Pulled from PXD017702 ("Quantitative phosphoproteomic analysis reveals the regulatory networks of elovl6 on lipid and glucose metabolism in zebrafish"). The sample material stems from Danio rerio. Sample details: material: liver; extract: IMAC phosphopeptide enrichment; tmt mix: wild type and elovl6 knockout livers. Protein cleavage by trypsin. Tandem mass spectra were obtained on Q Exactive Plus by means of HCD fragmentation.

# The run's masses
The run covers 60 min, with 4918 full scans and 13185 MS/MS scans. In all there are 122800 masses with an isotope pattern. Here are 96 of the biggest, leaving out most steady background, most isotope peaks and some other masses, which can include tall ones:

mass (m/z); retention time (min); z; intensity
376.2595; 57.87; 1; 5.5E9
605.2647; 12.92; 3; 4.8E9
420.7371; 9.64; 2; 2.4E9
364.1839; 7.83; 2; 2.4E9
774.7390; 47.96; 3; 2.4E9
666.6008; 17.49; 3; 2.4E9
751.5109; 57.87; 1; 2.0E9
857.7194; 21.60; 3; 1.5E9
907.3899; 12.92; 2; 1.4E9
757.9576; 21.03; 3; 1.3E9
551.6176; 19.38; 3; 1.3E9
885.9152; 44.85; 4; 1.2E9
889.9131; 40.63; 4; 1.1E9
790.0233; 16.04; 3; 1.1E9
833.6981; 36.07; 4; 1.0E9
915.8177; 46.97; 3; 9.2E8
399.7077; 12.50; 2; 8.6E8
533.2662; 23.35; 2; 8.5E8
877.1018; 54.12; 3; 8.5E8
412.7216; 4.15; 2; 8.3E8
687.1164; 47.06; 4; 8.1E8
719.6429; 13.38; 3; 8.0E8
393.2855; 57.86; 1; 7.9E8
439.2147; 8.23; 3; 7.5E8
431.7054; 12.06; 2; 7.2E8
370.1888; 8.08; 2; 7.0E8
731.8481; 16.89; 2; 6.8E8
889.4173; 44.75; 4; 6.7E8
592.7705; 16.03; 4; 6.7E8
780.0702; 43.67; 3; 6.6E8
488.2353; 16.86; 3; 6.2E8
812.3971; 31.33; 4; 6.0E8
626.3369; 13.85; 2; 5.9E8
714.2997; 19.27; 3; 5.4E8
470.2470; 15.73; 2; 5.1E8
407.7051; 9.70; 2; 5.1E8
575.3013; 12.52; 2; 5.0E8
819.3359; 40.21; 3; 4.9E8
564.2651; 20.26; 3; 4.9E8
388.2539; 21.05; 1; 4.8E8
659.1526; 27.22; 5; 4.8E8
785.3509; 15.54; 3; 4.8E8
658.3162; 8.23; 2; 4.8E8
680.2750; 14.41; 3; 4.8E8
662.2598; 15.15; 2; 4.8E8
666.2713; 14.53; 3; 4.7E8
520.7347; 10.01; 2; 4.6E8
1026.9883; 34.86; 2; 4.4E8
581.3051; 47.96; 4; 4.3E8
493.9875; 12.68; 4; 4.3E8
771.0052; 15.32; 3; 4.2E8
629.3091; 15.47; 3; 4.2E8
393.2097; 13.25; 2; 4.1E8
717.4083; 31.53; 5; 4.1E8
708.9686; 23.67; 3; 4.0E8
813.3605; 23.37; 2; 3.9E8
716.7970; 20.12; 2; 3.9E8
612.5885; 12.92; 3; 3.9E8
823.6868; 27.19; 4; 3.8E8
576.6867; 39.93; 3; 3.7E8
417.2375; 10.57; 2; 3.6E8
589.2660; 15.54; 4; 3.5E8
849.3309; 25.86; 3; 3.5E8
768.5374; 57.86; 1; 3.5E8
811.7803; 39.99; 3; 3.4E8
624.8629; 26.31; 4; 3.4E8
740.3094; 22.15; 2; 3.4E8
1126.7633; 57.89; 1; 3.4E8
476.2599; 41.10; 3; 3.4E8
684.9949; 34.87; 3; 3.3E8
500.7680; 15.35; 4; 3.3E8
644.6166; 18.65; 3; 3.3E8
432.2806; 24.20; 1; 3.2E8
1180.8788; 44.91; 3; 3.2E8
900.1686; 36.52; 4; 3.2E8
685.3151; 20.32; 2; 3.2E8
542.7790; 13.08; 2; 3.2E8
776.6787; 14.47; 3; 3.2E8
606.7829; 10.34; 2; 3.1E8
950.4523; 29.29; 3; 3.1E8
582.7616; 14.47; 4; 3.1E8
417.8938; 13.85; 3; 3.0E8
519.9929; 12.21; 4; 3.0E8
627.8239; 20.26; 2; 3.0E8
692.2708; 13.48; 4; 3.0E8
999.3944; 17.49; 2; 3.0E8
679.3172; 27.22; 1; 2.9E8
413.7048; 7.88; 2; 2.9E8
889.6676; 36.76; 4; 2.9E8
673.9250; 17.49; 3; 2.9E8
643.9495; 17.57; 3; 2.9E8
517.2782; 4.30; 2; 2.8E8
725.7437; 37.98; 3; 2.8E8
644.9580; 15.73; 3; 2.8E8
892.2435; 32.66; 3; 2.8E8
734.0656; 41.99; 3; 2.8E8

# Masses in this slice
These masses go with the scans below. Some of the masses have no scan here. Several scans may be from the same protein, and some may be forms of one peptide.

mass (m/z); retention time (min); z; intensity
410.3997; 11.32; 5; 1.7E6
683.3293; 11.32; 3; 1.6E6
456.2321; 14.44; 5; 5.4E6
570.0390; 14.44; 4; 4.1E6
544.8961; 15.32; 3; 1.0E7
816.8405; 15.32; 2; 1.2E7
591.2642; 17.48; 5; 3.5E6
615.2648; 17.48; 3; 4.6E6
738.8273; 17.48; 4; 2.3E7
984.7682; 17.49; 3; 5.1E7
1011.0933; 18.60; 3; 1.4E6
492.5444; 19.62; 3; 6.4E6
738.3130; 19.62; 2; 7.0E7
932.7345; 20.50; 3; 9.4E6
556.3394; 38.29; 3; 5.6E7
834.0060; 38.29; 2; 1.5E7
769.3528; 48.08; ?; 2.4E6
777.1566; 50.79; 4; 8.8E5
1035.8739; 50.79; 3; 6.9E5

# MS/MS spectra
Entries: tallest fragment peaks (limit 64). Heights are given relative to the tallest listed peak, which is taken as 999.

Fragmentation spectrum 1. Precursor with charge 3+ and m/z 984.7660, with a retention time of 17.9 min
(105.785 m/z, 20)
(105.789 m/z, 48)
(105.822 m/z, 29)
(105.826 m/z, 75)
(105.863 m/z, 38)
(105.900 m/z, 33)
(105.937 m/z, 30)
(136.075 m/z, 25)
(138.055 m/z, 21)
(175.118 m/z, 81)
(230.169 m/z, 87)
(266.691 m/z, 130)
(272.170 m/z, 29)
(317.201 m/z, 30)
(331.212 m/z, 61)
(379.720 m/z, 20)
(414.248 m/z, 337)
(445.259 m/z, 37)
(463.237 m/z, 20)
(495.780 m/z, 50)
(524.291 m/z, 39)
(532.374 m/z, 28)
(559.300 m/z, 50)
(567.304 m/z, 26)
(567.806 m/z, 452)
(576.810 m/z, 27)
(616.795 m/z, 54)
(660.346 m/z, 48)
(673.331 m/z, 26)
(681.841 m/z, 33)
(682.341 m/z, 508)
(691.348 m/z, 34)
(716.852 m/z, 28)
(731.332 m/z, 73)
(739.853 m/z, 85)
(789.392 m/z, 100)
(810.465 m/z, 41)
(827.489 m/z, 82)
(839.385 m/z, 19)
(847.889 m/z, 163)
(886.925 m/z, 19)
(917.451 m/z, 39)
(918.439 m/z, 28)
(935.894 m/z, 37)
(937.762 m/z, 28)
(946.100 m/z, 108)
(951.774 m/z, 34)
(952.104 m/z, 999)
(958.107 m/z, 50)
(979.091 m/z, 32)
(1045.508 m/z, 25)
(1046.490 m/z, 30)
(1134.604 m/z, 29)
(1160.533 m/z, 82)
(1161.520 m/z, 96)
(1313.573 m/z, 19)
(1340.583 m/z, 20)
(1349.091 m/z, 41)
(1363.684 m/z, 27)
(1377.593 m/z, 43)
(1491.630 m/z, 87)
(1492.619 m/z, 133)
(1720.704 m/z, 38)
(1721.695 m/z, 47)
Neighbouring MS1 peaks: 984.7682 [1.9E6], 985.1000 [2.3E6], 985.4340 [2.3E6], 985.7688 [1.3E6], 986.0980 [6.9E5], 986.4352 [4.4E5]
Fragment assignments: 175.118 y1, 532.374 y2, 266.691 y2(2+), 331.212 y3(2+), 463.237 y5(2+), 616.795 y8(2+), 731.332 y11(2+), 317.201 b1, 445.259 b2, 559.300 b3, 660.346 b4, 789.392 b5, 917.451 b6, 1045.508 b7, 1160.533 b8, 1491.630 b11, 1720.704 b14, 827.489 y5-H3PO4, 414.248 y5-H3PO4(2+), 495.780 y6-H3PO4(2+), 524.291 y7-H3PO4(2+), 1134.604 y8-H3PO4, 567.806 y8-H3PO4(2+), 1363.684 y11-H3PO4, 682.341 y11-H3PO4(2+), 739.853 y12-H3PO4(2+), 847.889 y14-H3PO4(2+), 952.104 precursor-H3PO4(3+), 979.091 precursor-NH3(3+), 136.075 imm Y, 230.169 intact tag, 1721.695 b14 M+1
Ranked matches:
1. (tmt)-SQNTEQQDSEN(deam)GGDSGYPS(ph)EK(tmt)R 0.90
From: Eukaryotic elongation factor 2 kinase (eef2k, E7F318)

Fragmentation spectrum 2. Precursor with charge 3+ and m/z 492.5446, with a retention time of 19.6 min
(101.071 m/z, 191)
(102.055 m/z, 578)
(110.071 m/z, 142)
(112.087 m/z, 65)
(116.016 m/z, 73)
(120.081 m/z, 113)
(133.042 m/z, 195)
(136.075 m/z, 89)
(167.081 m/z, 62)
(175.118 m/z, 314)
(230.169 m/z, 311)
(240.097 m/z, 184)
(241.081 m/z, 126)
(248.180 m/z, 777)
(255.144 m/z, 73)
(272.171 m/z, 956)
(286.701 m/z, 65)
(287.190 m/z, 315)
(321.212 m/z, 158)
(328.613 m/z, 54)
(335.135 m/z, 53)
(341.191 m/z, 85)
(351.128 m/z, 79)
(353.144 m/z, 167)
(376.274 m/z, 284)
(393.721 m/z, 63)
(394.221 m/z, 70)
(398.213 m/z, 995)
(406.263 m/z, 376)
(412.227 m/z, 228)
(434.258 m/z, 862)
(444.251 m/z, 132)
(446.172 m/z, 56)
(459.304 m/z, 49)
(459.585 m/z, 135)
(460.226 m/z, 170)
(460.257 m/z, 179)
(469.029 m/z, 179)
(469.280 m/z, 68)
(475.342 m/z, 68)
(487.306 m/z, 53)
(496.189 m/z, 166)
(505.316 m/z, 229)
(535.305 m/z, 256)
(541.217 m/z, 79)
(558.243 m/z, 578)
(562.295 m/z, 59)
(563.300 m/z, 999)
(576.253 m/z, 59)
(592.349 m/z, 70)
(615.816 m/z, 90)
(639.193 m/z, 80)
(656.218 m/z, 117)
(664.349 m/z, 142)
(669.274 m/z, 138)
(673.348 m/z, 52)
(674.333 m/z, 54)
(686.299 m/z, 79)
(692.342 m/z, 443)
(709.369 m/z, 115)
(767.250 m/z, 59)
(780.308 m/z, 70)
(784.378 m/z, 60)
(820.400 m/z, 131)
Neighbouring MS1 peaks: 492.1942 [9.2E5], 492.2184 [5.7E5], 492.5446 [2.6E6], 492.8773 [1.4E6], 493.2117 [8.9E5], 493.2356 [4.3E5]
Fragment assignments: 175.118 y1, 272.171 y2, 496.189 y4, 656.218 y5, 328.613 y5(2+), 287.190 b1, 434.258 b2, 563.300 b3, 692.342 b4, 820.400 b5, 255.144 y2-NH3, 341.191 y3-H3PO4, 398.213 y4-H3PO4, 558.243 y5-H3PO4, 639.193 y5-NH3, 686.299 y6-H3PO4, 767.250 y6-NH3, 674.333 b4-H2O, 406.263 a2, 535.305 a3, 664.349 a4, 101.071 imm Q, 102.055 imm E, 112.087 imm R-NH3, 120.081 imm F, 133.042 imm C(cam), 230.169 intact tag
Ranked matches:
1. (tmt)-GFEEQC(cam)GS(ph)PR 0.99
From: Eukaryotic elongation factor 2 kinase (eef2k, E7F318)

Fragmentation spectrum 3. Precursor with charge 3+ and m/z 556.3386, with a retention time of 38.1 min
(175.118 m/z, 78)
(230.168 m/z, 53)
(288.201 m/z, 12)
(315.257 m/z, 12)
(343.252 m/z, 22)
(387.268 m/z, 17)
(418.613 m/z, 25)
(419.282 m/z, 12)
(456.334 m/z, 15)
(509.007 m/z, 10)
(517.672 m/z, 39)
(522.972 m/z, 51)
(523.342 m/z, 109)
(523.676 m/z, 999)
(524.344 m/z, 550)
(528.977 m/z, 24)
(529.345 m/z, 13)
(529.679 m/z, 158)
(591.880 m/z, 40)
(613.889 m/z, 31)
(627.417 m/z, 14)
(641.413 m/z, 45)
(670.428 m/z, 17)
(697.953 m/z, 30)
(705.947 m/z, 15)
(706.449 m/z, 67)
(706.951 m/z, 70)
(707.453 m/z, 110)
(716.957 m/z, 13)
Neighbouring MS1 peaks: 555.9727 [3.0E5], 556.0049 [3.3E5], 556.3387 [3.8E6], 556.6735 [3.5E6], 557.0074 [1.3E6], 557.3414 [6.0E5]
Fragment assignments: 175.118 y1, 288.201 y2, 387.268 y3, 343.252 b1, 456.334 b2, 613.889 y9-H3PO4(2+), 591.880 b7-H3PO4(2+), 641.413 b8-H3PO4(2+), 697.953 b9-H3PO4(2+), 315.257 a1, 523.676 precursor-H3PO4(3+), 230.168 intact tag
Ranked matches:
1. (tmt)-LLQS(ph)AK(tmt)TVLR 0.70
2. (tmt)-LLQSAK(tmt)T(ph)VLR 0.25
Same sequence; the site is what is uncertain.
From: Eukaryotic elongation factor 2 kinase (eef2k, E7F318)

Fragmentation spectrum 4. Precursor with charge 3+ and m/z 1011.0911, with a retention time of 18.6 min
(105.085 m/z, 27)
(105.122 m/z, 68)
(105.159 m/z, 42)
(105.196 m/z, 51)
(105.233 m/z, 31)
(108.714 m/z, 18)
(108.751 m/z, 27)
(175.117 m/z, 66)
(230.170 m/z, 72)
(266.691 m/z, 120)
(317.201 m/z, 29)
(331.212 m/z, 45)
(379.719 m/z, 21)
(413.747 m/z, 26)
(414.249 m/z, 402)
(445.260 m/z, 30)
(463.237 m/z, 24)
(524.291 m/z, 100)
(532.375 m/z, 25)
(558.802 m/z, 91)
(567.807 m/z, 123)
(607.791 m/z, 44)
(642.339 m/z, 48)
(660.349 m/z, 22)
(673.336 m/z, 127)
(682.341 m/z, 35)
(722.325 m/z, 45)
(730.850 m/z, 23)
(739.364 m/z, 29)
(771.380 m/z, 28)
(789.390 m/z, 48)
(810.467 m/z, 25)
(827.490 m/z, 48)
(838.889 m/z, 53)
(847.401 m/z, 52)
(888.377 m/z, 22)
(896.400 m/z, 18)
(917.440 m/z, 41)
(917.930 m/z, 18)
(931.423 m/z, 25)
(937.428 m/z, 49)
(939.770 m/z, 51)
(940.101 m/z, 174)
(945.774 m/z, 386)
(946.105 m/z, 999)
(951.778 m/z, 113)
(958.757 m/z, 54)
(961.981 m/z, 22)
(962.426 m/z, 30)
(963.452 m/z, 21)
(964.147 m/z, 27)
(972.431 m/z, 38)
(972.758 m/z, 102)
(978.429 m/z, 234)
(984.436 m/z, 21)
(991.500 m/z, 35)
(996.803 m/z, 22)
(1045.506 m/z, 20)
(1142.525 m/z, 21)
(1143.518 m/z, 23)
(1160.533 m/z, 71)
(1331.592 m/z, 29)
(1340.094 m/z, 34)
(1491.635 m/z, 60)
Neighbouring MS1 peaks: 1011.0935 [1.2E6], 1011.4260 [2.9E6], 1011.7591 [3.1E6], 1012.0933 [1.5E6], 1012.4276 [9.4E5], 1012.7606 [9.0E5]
Compared with scan 1, this peptide measures about 78.98 Da heavier. Shared peaks include that scan's b5, b7, b8, y1, y2, y2(2+), y3(2+) and y5(2+).
Fragment assignments: 175.117 y1, 532.375 y2, 266.691 y2(2+), 331.212 y3(2+), 463.237 y5(2+), 317.201 b1, 445.260 b2, 660.349 b4, 789.390 b5, 1045.506 b7, 1160.533 b8, 827.490 y5-H3PO4, 414.249 y5-H3PO4(2+), 524.291 y7-H3PO4(2+), 567.807 y8-H3PO4(2+), 607.791 y8-H2O(2+), 682.341 y11-H3PO4(2+), 722.325 y11-H2O(2+), 739.364 y12-H3PO4(2+), 642.339 b4-H2O, 771.380 b5-H2O, 1142.525 b8-H2O, 978.429 precursor-H3PO4(3+), 230.170 intact tag, 1143.518 b8-H2O M+1
Ranked matches:
1. (tmt)-SQNTEQQDS(ph)ENGGDSGYPS(ph)EK(tmt)R 0.80
2. (tmt)-SQNTEQQDSENGGDS(ph)GYPS(ph)EK(tmt)R 0.15
Same sequence; the site is what is uncertain.
From: Eukaryotic elongation factor 2 kinase (eef2k, E7F318)

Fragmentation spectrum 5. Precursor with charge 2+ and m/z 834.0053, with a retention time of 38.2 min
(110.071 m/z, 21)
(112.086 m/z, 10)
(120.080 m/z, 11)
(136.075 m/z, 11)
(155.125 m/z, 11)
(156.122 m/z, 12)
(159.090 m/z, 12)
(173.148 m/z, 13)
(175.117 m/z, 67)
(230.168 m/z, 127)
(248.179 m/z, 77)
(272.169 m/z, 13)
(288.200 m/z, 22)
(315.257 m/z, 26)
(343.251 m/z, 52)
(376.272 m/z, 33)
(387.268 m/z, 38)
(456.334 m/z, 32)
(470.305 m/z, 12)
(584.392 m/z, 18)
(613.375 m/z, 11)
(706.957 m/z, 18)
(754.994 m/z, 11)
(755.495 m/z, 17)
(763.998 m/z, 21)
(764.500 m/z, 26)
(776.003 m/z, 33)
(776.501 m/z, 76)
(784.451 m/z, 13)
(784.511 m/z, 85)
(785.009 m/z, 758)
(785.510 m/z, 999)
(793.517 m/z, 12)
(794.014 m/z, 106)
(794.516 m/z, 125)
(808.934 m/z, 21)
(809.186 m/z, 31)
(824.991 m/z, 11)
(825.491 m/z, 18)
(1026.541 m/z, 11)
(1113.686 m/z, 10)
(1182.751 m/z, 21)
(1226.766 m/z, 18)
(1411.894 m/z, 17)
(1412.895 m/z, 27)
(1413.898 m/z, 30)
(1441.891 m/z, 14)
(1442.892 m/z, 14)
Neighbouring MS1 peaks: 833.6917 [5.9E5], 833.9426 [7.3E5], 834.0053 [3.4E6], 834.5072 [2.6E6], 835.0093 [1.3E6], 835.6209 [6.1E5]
Fragment assignments: 175.117 y1, 288.200 y2, 387.268 y3, 343.251 b1, 456.334 b2, 584.392 b3, 470.305 y4-H3PO4, 1113.686 y8-H3PO4, 1226.766 y9-H3PO4, 1182.751 b7-H3PO4, 315.257 a1, 785.009 precursor-H3PO4(2+), 824.991 precursor-H2O(2+), 825.491 precursor-NH3(2+), 112.086 imm R-NH3, 230.168 intact tag, 785.510 precursor-H3PO4(2+) M+1
Ranked matches:
1. (tmt)-LLQSAK(tmt)T(ph)VLR 0.70
2. (tmt)-LLQS(ph)AK(tmt)TVLR 0.30
Same sequence; the site is what is uncertain.
From: Eukaryotic elongation factor 2 kinase (eef2k, E7F318)

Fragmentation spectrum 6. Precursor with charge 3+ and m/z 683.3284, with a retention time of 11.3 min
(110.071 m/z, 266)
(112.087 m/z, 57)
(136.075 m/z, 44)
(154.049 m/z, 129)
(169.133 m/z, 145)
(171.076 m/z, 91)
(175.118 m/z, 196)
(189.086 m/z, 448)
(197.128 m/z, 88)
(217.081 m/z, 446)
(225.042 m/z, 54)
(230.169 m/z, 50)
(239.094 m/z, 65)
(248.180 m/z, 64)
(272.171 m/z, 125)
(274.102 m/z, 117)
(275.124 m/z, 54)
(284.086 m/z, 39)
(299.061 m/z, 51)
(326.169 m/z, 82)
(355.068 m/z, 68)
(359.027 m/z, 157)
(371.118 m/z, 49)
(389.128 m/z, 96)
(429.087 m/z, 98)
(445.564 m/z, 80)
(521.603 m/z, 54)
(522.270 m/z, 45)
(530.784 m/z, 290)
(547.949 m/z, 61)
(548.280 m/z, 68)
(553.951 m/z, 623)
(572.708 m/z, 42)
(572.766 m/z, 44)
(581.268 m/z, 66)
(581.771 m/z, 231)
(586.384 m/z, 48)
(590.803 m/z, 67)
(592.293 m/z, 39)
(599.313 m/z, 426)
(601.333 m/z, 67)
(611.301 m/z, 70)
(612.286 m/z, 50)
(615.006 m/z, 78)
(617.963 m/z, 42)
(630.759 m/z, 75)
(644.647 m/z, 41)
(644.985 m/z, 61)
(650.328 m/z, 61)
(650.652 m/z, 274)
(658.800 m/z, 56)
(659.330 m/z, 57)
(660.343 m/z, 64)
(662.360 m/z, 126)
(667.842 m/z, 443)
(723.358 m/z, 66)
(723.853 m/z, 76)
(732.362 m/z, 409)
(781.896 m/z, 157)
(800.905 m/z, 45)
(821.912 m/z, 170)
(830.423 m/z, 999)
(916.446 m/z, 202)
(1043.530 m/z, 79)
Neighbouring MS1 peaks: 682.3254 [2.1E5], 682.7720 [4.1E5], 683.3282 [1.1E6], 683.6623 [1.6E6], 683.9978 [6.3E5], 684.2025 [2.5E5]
Fragment assignments: 175.118 y1, 662.360 y5, 530.784 y9(2+), 599.313 y10(2+), 667.842 y11(2+), 732.362 y12(2+), 781.896 y13(2+), 830.423 y14(2+), 592.293 y15(3+), 916.446 y16(2+), 611.301 y16(3+), 217.081 b2, 274.102 b3, 389.128 b4, 548.280 y4-NH3, 1043.530 y9-NH3, 522.270 y9-NH3(2+), 590.803 y10-NH3(2+), 659.330 y11-NH3(2+), 723.358 y12-H2O(2+), 723.853 y12-NH3(2+), 821.912 y14-NH3(2+), 371.118 b4-H2O, 189.086 a2, 169.133 internal-PV-CO, 197.128 internal-PV, 275.124 internal-HH, 326.169 internal-PVE, 110.071 imm H, 112.087 imm R-NH3, 136.075 imm Y
Ranked matches:
1. SEGDPVEHHGQGRPIYNR 0.99
From: Eukaryotic elongation factor 2 kinase (eef2k, E7F318)

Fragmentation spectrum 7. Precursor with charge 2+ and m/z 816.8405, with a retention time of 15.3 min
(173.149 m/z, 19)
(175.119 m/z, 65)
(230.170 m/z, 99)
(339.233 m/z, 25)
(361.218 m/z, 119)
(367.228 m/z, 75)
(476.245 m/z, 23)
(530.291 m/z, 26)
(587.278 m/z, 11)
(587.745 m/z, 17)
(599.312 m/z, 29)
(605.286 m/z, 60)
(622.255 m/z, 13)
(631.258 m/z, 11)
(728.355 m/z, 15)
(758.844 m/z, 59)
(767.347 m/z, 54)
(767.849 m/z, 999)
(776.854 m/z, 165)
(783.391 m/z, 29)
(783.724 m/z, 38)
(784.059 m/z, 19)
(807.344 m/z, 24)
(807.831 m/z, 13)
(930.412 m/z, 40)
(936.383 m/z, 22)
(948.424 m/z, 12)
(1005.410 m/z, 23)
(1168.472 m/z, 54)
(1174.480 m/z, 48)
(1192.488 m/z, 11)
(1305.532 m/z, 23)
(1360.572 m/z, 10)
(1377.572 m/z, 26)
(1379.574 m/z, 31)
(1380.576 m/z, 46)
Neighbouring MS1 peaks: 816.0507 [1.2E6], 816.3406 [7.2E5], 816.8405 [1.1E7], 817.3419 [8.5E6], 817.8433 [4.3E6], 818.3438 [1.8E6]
Fragment assignments: 175.119 y1, 361.218 y3, 476.245 y4, 605.286 y5, 807.344 y7, 936.383 y8, 367.228 b1, 530.291 b2, 587.278 y5-H2O, 1005.410 y9-H3PO4, 1168.472 y10-H3PO4, 599.312 b3-H3PO4, 728.355 b4-H3PO4, 930.412 b6-H3PO4, 1174.480 b8-H3PO4, 587.745 b8-H3PO4(2+), 631.258 b9-H3PO4(2+), 1360.572 b10-H3PO4, 339.233 a1, 767.849 precursor-H3PO4(2+), 807.831 precursor-H2O(2+), 230.170 intact tag
Ranked matches:
1. (tmt)-HYS(ph)ESDEDSVR 0.99
From: Eukaryotic elongation factor 2 kinase (eef2k, E7F318)

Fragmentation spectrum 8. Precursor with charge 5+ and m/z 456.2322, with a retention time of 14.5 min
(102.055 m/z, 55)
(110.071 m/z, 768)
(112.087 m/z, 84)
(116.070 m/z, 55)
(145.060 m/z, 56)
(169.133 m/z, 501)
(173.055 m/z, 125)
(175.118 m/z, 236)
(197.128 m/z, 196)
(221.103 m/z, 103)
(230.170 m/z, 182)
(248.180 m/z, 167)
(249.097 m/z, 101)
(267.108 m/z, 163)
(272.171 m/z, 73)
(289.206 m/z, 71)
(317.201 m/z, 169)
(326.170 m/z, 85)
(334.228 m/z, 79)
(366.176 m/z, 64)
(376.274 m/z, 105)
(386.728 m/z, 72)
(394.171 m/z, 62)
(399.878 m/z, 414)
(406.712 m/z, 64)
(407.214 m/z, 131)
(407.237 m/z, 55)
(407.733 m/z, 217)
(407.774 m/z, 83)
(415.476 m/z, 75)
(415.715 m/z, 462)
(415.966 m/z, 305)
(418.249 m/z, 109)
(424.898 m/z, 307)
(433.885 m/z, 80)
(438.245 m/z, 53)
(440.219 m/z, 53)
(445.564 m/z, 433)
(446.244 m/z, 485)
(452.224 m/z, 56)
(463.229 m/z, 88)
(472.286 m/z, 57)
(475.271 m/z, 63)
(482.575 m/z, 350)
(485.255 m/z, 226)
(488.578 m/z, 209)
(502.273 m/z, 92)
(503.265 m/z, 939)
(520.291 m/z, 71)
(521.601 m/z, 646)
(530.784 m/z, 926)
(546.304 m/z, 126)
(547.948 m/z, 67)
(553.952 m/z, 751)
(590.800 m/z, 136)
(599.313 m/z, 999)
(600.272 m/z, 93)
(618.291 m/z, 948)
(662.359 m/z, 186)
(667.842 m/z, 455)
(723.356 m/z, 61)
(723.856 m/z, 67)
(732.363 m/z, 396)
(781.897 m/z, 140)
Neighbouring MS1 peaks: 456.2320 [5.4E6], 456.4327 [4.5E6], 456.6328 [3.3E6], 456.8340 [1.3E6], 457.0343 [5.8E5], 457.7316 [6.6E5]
Compared with scan 6, the neutral mass is about 229.16 Da heavier. Shared peaks include that scan's y1, y5, y9(2+), y10(2+), y11(2+), y12(2+) and y13(2+). Shifted by that mass: scan 6's b2 to 446.244, b3 to 503.265, b4 to 618.291.
Fragment assignments: 175.118 y1, 452.224 y3, 662.359 y5, 438.245 y7(2+), 502.273 y8(2+), 530.784 y9(2+), 599.313 y10(2+), 399.878 y10(3+), 667.842 y11(2+), 445.564 y11(3+), 732.363 y12(2+), 488.578 y12(3+), 781.897 y13(2+), 521.601 y13(3+), 553.952 y14(3+), 317.201 b1, 446.244 b2, 503.265 b3, 618.291 b4, 590.800 y10-NH3(2+), 723.356 y12-H2O(2+), 723.856 y12-NH3(2+), 485.255 b3-H2O, 289.206 a1, 418.249 a2, 475.271 a3, 145.060 internal-GD-CO, 169.133 internal-PV-CO, 173.055 internal-GD, 197.128 internal-PV, 249.097 internal-EH-H2O, 267.108 internal-EH, 326.170 internal-PVE, 366.176 internal-VEH, 463.229 internal-PVEH, 102.055 imm E, 110.071 imm H, 112.087 imm R-NH3, 230.170 intact tag
Ranked matches:
1. (tmt)-SEGDPVEHHGQGRPIYNR 0.99
From: Eukaryotic elongation factor 2 kinase (eef2k, E7F318)

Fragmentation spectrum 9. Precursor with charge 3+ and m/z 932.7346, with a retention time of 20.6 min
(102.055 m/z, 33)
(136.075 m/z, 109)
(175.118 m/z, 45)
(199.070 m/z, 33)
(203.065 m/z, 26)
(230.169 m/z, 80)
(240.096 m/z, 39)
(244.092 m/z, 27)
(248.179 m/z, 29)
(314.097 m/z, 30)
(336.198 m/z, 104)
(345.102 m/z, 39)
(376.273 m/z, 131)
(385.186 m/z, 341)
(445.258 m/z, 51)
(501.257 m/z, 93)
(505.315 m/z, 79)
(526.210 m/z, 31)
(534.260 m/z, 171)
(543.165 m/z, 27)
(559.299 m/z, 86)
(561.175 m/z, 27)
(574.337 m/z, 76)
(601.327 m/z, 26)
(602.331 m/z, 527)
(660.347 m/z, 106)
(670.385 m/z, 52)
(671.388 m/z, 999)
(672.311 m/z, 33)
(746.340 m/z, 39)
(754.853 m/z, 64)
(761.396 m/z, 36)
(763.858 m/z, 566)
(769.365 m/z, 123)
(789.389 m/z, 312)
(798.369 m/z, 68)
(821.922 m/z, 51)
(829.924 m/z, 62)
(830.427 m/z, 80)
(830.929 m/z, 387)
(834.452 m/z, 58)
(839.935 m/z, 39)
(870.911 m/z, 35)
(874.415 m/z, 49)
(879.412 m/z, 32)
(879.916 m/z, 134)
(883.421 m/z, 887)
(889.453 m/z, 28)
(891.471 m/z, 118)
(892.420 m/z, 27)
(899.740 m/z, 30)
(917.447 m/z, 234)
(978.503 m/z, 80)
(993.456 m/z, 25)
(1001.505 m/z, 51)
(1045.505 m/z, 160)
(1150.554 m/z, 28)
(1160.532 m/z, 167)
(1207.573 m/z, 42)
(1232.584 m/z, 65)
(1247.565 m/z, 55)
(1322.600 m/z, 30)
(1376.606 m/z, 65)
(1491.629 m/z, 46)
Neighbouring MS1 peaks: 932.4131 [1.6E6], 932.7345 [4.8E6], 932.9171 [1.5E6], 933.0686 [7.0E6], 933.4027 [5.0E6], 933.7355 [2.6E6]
Relative to scan 1, the neutral mass is about 156.09 Da lighter. Shared peaks include scan 1's b2, b3, b4, b5, b6, b7, b8 and b11. Moved by the same mass, divided by the ion's charge: scan 1's y2 to 376.273 (y1 here), y5(2+) to 385.186 (y4(2+) here).
Fragment assignments: 376.273 y1, 505.315 y2, 672.311 y3, 769.365 y4, 385.186 y4(2+), 445.258 b2, 559.299 b3, 660.347 b4, 789.389 b5, 917.447 b6, 1045.505 b7, 1160.532 b8, 1247.565 b9, 1376.606 b10, 1491.629 b11, 574.337 y3-H3PO4, 671.388 y4-H3PO4, 336.198 y4-H3PO4(2+), 834.452 y5-H3PO4, 891.471 y6-H3PO4, 978.503 y7-H3PO4, 1150.554 y9-H3PO4, 1207.573 y10-H3PO4, 1322.600 y11-H3PO4, 761.396 a5, 889.453 a6, 203.065 internal-DS, 244.092 internal-QD, 345.102 internal-N(deam)GGD, 102.055 imm E, 136.075 imm Y, 230.169 intact tag
Ranked matches:
1. (tmt)-SQNTEQQDSEN(deam)GGDSGYPS(ph)EK(tmt) 0.90
From: Eukaryotic elongation factor 2 kinase (eef2k, E7F318)

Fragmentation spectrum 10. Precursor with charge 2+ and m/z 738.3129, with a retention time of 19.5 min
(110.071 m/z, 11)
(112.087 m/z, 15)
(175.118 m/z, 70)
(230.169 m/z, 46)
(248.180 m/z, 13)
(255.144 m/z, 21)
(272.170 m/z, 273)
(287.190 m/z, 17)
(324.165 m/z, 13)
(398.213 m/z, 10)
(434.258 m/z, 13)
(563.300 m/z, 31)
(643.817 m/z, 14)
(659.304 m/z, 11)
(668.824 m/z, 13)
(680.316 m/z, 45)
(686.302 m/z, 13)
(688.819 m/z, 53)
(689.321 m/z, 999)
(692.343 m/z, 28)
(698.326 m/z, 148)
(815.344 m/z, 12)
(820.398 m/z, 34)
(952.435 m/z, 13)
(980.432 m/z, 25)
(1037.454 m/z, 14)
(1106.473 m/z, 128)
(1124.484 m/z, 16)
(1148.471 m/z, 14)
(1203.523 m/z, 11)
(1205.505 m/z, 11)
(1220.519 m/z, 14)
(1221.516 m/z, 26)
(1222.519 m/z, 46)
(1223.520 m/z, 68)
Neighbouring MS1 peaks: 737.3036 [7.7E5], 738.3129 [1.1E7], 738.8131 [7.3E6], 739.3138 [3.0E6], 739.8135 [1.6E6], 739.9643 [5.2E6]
The same neutral mass as scan 2, at another charge and at about the same time. The peaks in common include scan 2's b1, b2, b3, b4, b5, y1 and y2.
Fragment assignments: 175.118 y1, 272.170 y2, 287.190 b1, 434.258 b2, 563.300 b3, 692.343 b4, 820.398 b5, 980.432 b6, 1037.454 b7, 255.144 y2-NH3, 398.213 y4-H3PO4, 686.302 y6-H3PO4, 815.344 y7-H3PO4, 1106.473 b8-H3PO4, 1203.523 b9-H3PO4, 952.435 a6, 689.321 precursor-H3PO4(2+), 112.087 imm R-NH3, 230.169 intact tag
Ranked matches:
1. (tmt)-GFEEQC(cam)GS(ph)PR 0.99
From: Eukaryotic elongation factor 2 kinase (eef2k, E7F318)

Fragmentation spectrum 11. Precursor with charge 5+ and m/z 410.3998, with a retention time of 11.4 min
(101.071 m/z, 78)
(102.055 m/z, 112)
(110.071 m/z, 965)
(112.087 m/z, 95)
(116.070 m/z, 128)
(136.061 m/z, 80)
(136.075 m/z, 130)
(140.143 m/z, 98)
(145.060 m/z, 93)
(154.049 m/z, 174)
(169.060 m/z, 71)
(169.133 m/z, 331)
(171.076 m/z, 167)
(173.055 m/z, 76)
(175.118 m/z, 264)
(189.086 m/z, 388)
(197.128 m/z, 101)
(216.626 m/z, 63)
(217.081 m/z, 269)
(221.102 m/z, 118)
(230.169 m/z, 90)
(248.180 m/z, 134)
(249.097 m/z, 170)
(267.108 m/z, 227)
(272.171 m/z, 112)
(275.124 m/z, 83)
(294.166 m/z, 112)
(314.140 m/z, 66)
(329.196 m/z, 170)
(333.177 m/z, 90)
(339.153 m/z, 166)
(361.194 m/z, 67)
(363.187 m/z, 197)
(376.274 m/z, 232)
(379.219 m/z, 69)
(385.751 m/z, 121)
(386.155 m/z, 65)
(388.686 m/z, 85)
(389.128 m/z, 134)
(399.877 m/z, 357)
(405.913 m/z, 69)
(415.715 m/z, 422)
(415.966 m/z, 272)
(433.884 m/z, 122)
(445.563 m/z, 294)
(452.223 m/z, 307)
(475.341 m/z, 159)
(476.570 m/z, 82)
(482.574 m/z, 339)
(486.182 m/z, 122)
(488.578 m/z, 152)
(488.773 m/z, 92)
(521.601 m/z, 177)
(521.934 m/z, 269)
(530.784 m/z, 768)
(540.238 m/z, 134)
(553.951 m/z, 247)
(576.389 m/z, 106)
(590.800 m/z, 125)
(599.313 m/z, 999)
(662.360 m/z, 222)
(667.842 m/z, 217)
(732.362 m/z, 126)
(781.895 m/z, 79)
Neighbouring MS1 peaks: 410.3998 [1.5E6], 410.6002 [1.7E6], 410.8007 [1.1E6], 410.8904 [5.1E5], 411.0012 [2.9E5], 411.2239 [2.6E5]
Same neutral mass as scan 6, at another charge and at about the same time. The peaks in common include that scan's b4, y1, y5, y9(2+), y10(2+), y11(2+), y12(2+) and y13(2+).
Fragment assignments: 175.118 y1, 452.223 y3, 662.360 y5, 530.784 y9(2+), 599.313 y10(2+), 399.877 y10(3+), 667.842 y11(2+), 445.563 y11(3+), 732.362 y12(2+), 488.578 y12(3+), 781.895 y13(2+), 521.601 y13(3+), 553.951 y14(3+), 217.081 b2, 389.128 b4, 486.182 b5, 590.800 y10-NH3(2+), 189.086 a2, 145.060 internal-GD-CO, 169.133 internal-PV-CO, 173.055 internal-GD, 197.128 internal-PV, 249.097 internal-EH-H2O, 267.108 internal-EH, 275.124 internal-HH, 101.071 imm Q, 102.055 imm E, 110.071 imm H, 112.087 imm R-NH3, 136.075 imm Y, 521.934 y13(3+) M+1
Ranked matches:
1. SEGDPVEHHGQGRPIYNR 0.99
From: Eukaryotic elongation factor 2 kinase (eef2k, E7F318)

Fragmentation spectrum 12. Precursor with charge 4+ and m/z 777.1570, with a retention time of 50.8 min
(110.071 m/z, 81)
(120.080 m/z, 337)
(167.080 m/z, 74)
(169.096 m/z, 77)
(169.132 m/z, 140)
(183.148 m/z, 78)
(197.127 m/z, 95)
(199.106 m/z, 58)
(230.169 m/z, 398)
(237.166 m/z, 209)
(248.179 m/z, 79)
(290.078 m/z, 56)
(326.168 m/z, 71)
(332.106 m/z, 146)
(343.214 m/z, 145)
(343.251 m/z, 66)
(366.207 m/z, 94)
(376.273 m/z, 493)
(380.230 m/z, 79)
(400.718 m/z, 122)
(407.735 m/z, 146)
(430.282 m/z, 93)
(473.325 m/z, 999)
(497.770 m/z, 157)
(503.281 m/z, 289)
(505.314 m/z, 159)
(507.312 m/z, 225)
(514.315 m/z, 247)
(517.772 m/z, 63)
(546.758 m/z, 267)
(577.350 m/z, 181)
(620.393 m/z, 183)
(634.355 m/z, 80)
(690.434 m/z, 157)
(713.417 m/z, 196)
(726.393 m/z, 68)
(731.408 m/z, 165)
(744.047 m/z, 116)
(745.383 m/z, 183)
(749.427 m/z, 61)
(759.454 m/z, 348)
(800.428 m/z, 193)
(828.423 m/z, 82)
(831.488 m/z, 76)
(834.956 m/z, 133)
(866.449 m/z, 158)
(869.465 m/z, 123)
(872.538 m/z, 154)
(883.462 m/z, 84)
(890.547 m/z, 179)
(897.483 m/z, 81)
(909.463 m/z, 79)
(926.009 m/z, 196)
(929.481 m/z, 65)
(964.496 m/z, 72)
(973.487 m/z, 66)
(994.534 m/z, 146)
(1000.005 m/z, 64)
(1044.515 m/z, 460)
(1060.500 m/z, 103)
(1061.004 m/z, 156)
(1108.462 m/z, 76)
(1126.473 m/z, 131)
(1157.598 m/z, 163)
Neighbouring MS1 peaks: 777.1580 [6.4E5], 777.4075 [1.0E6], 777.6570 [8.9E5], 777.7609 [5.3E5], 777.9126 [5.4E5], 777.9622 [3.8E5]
Fragment assignments: 376.273 y1, 473.325 y2, 237.166 y2(2+), 620.393 y3, 749.427 y4, 909.463 y5, 834.956 y10(2+), 343.251 b1, 503.281 b2, 713.417 b4, 929.481 b6, 1044.515 b7, 1157.598 b8, 869.465 y11-H3PO4(2+), 926.009 y12-H3PO4(2+), 332.106 internal-TDD, 120.080 imm F, 230.169 intact tag
Ranked matches:
1. (tmt)-IC(cam)PITDDIIS(ph)PTK(tmt)GFC(cam)EFPK(tmt) 0.98
From: Eukaryotic elongation factor 2 kinase (eef2k, E7F318)

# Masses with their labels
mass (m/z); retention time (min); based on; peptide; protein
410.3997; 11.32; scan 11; SEGDPVEHHGQGRPIYNR; eef2k
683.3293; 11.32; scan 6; SEGDPVEHHGQGRPIYNR; eef2k
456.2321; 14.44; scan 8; (tmt)-SEGDPVEHHGQGRPIYNR; eef2k
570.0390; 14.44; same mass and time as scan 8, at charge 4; (tmt)-SEGDPVEHHGQGRPIYNR; eef2k
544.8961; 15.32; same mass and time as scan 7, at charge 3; (tmt)-HYS(ph)ESDEDSVR; eef2k
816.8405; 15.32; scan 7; (tmt)-HYS(ph)ESDEDSVR; eef2k
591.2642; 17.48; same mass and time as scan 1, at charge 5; (tmt)-SQNTEQQDSEN(deam)GGDSGYPS(ph)EK(tmt)R; eef2k
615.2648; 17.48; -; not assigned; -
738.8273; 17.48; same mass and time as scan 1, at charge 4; (tmt)-SQNTEQQDSEN(deam)GGDSGYPS(ph)EK(tmt)R; eef2k
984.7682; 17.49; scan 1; (tmt)-SQNTEQQDSEN(deam)GGDSGYPS(ph)EK(tmt)R; eef2k
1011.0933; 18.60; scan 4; (tmt)-SQNTEQQDS(ph)ENGGDSGYPS(ph)EK(tmt)R (site uncertain); eef2k
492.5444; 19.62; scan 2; (tmt)-GFEEQC(cam)GS(ph)PR; eef2k
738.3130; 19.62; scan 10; (tmt)-GFEEQC(cam)GS(ph)PR; eef2k
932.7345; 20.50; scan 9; (tmt)-SQNTEQQDSEN(deam)GGDSGYPS(ph)EK(tmt); eef2k
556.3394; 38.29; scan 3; (tmt)-LLQS(ph)AK(tmt)TVLR (site uncertain); eef2k
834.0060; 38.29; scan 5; (tmt)-LLQSAK(tmt)T(ph)VLR (site uncertain); eef2k
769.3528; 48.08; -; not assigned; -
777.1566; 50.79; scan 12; (tmt)-IC(cam)PITDDIIS(ph)PTK(tmt)GFC(cam)EFPK(tmt); eef2k
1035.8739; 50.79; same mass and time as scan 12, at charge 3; (tmt)-IC(cam)PITDDIIS(ph)PTK(tmt)GFC(cam)EFPK(tmt); eef2k

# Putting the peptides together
- Scans 1, 2, 3, 4, 5, 6, 7, 8, 9, 10, 11 and 12: 7 peptides of Eukaryotic elongation factor 2 kinase (eef2k, E7F318). These scans cover residues 50-69, 368-387 and 448-498 of its 744 residues.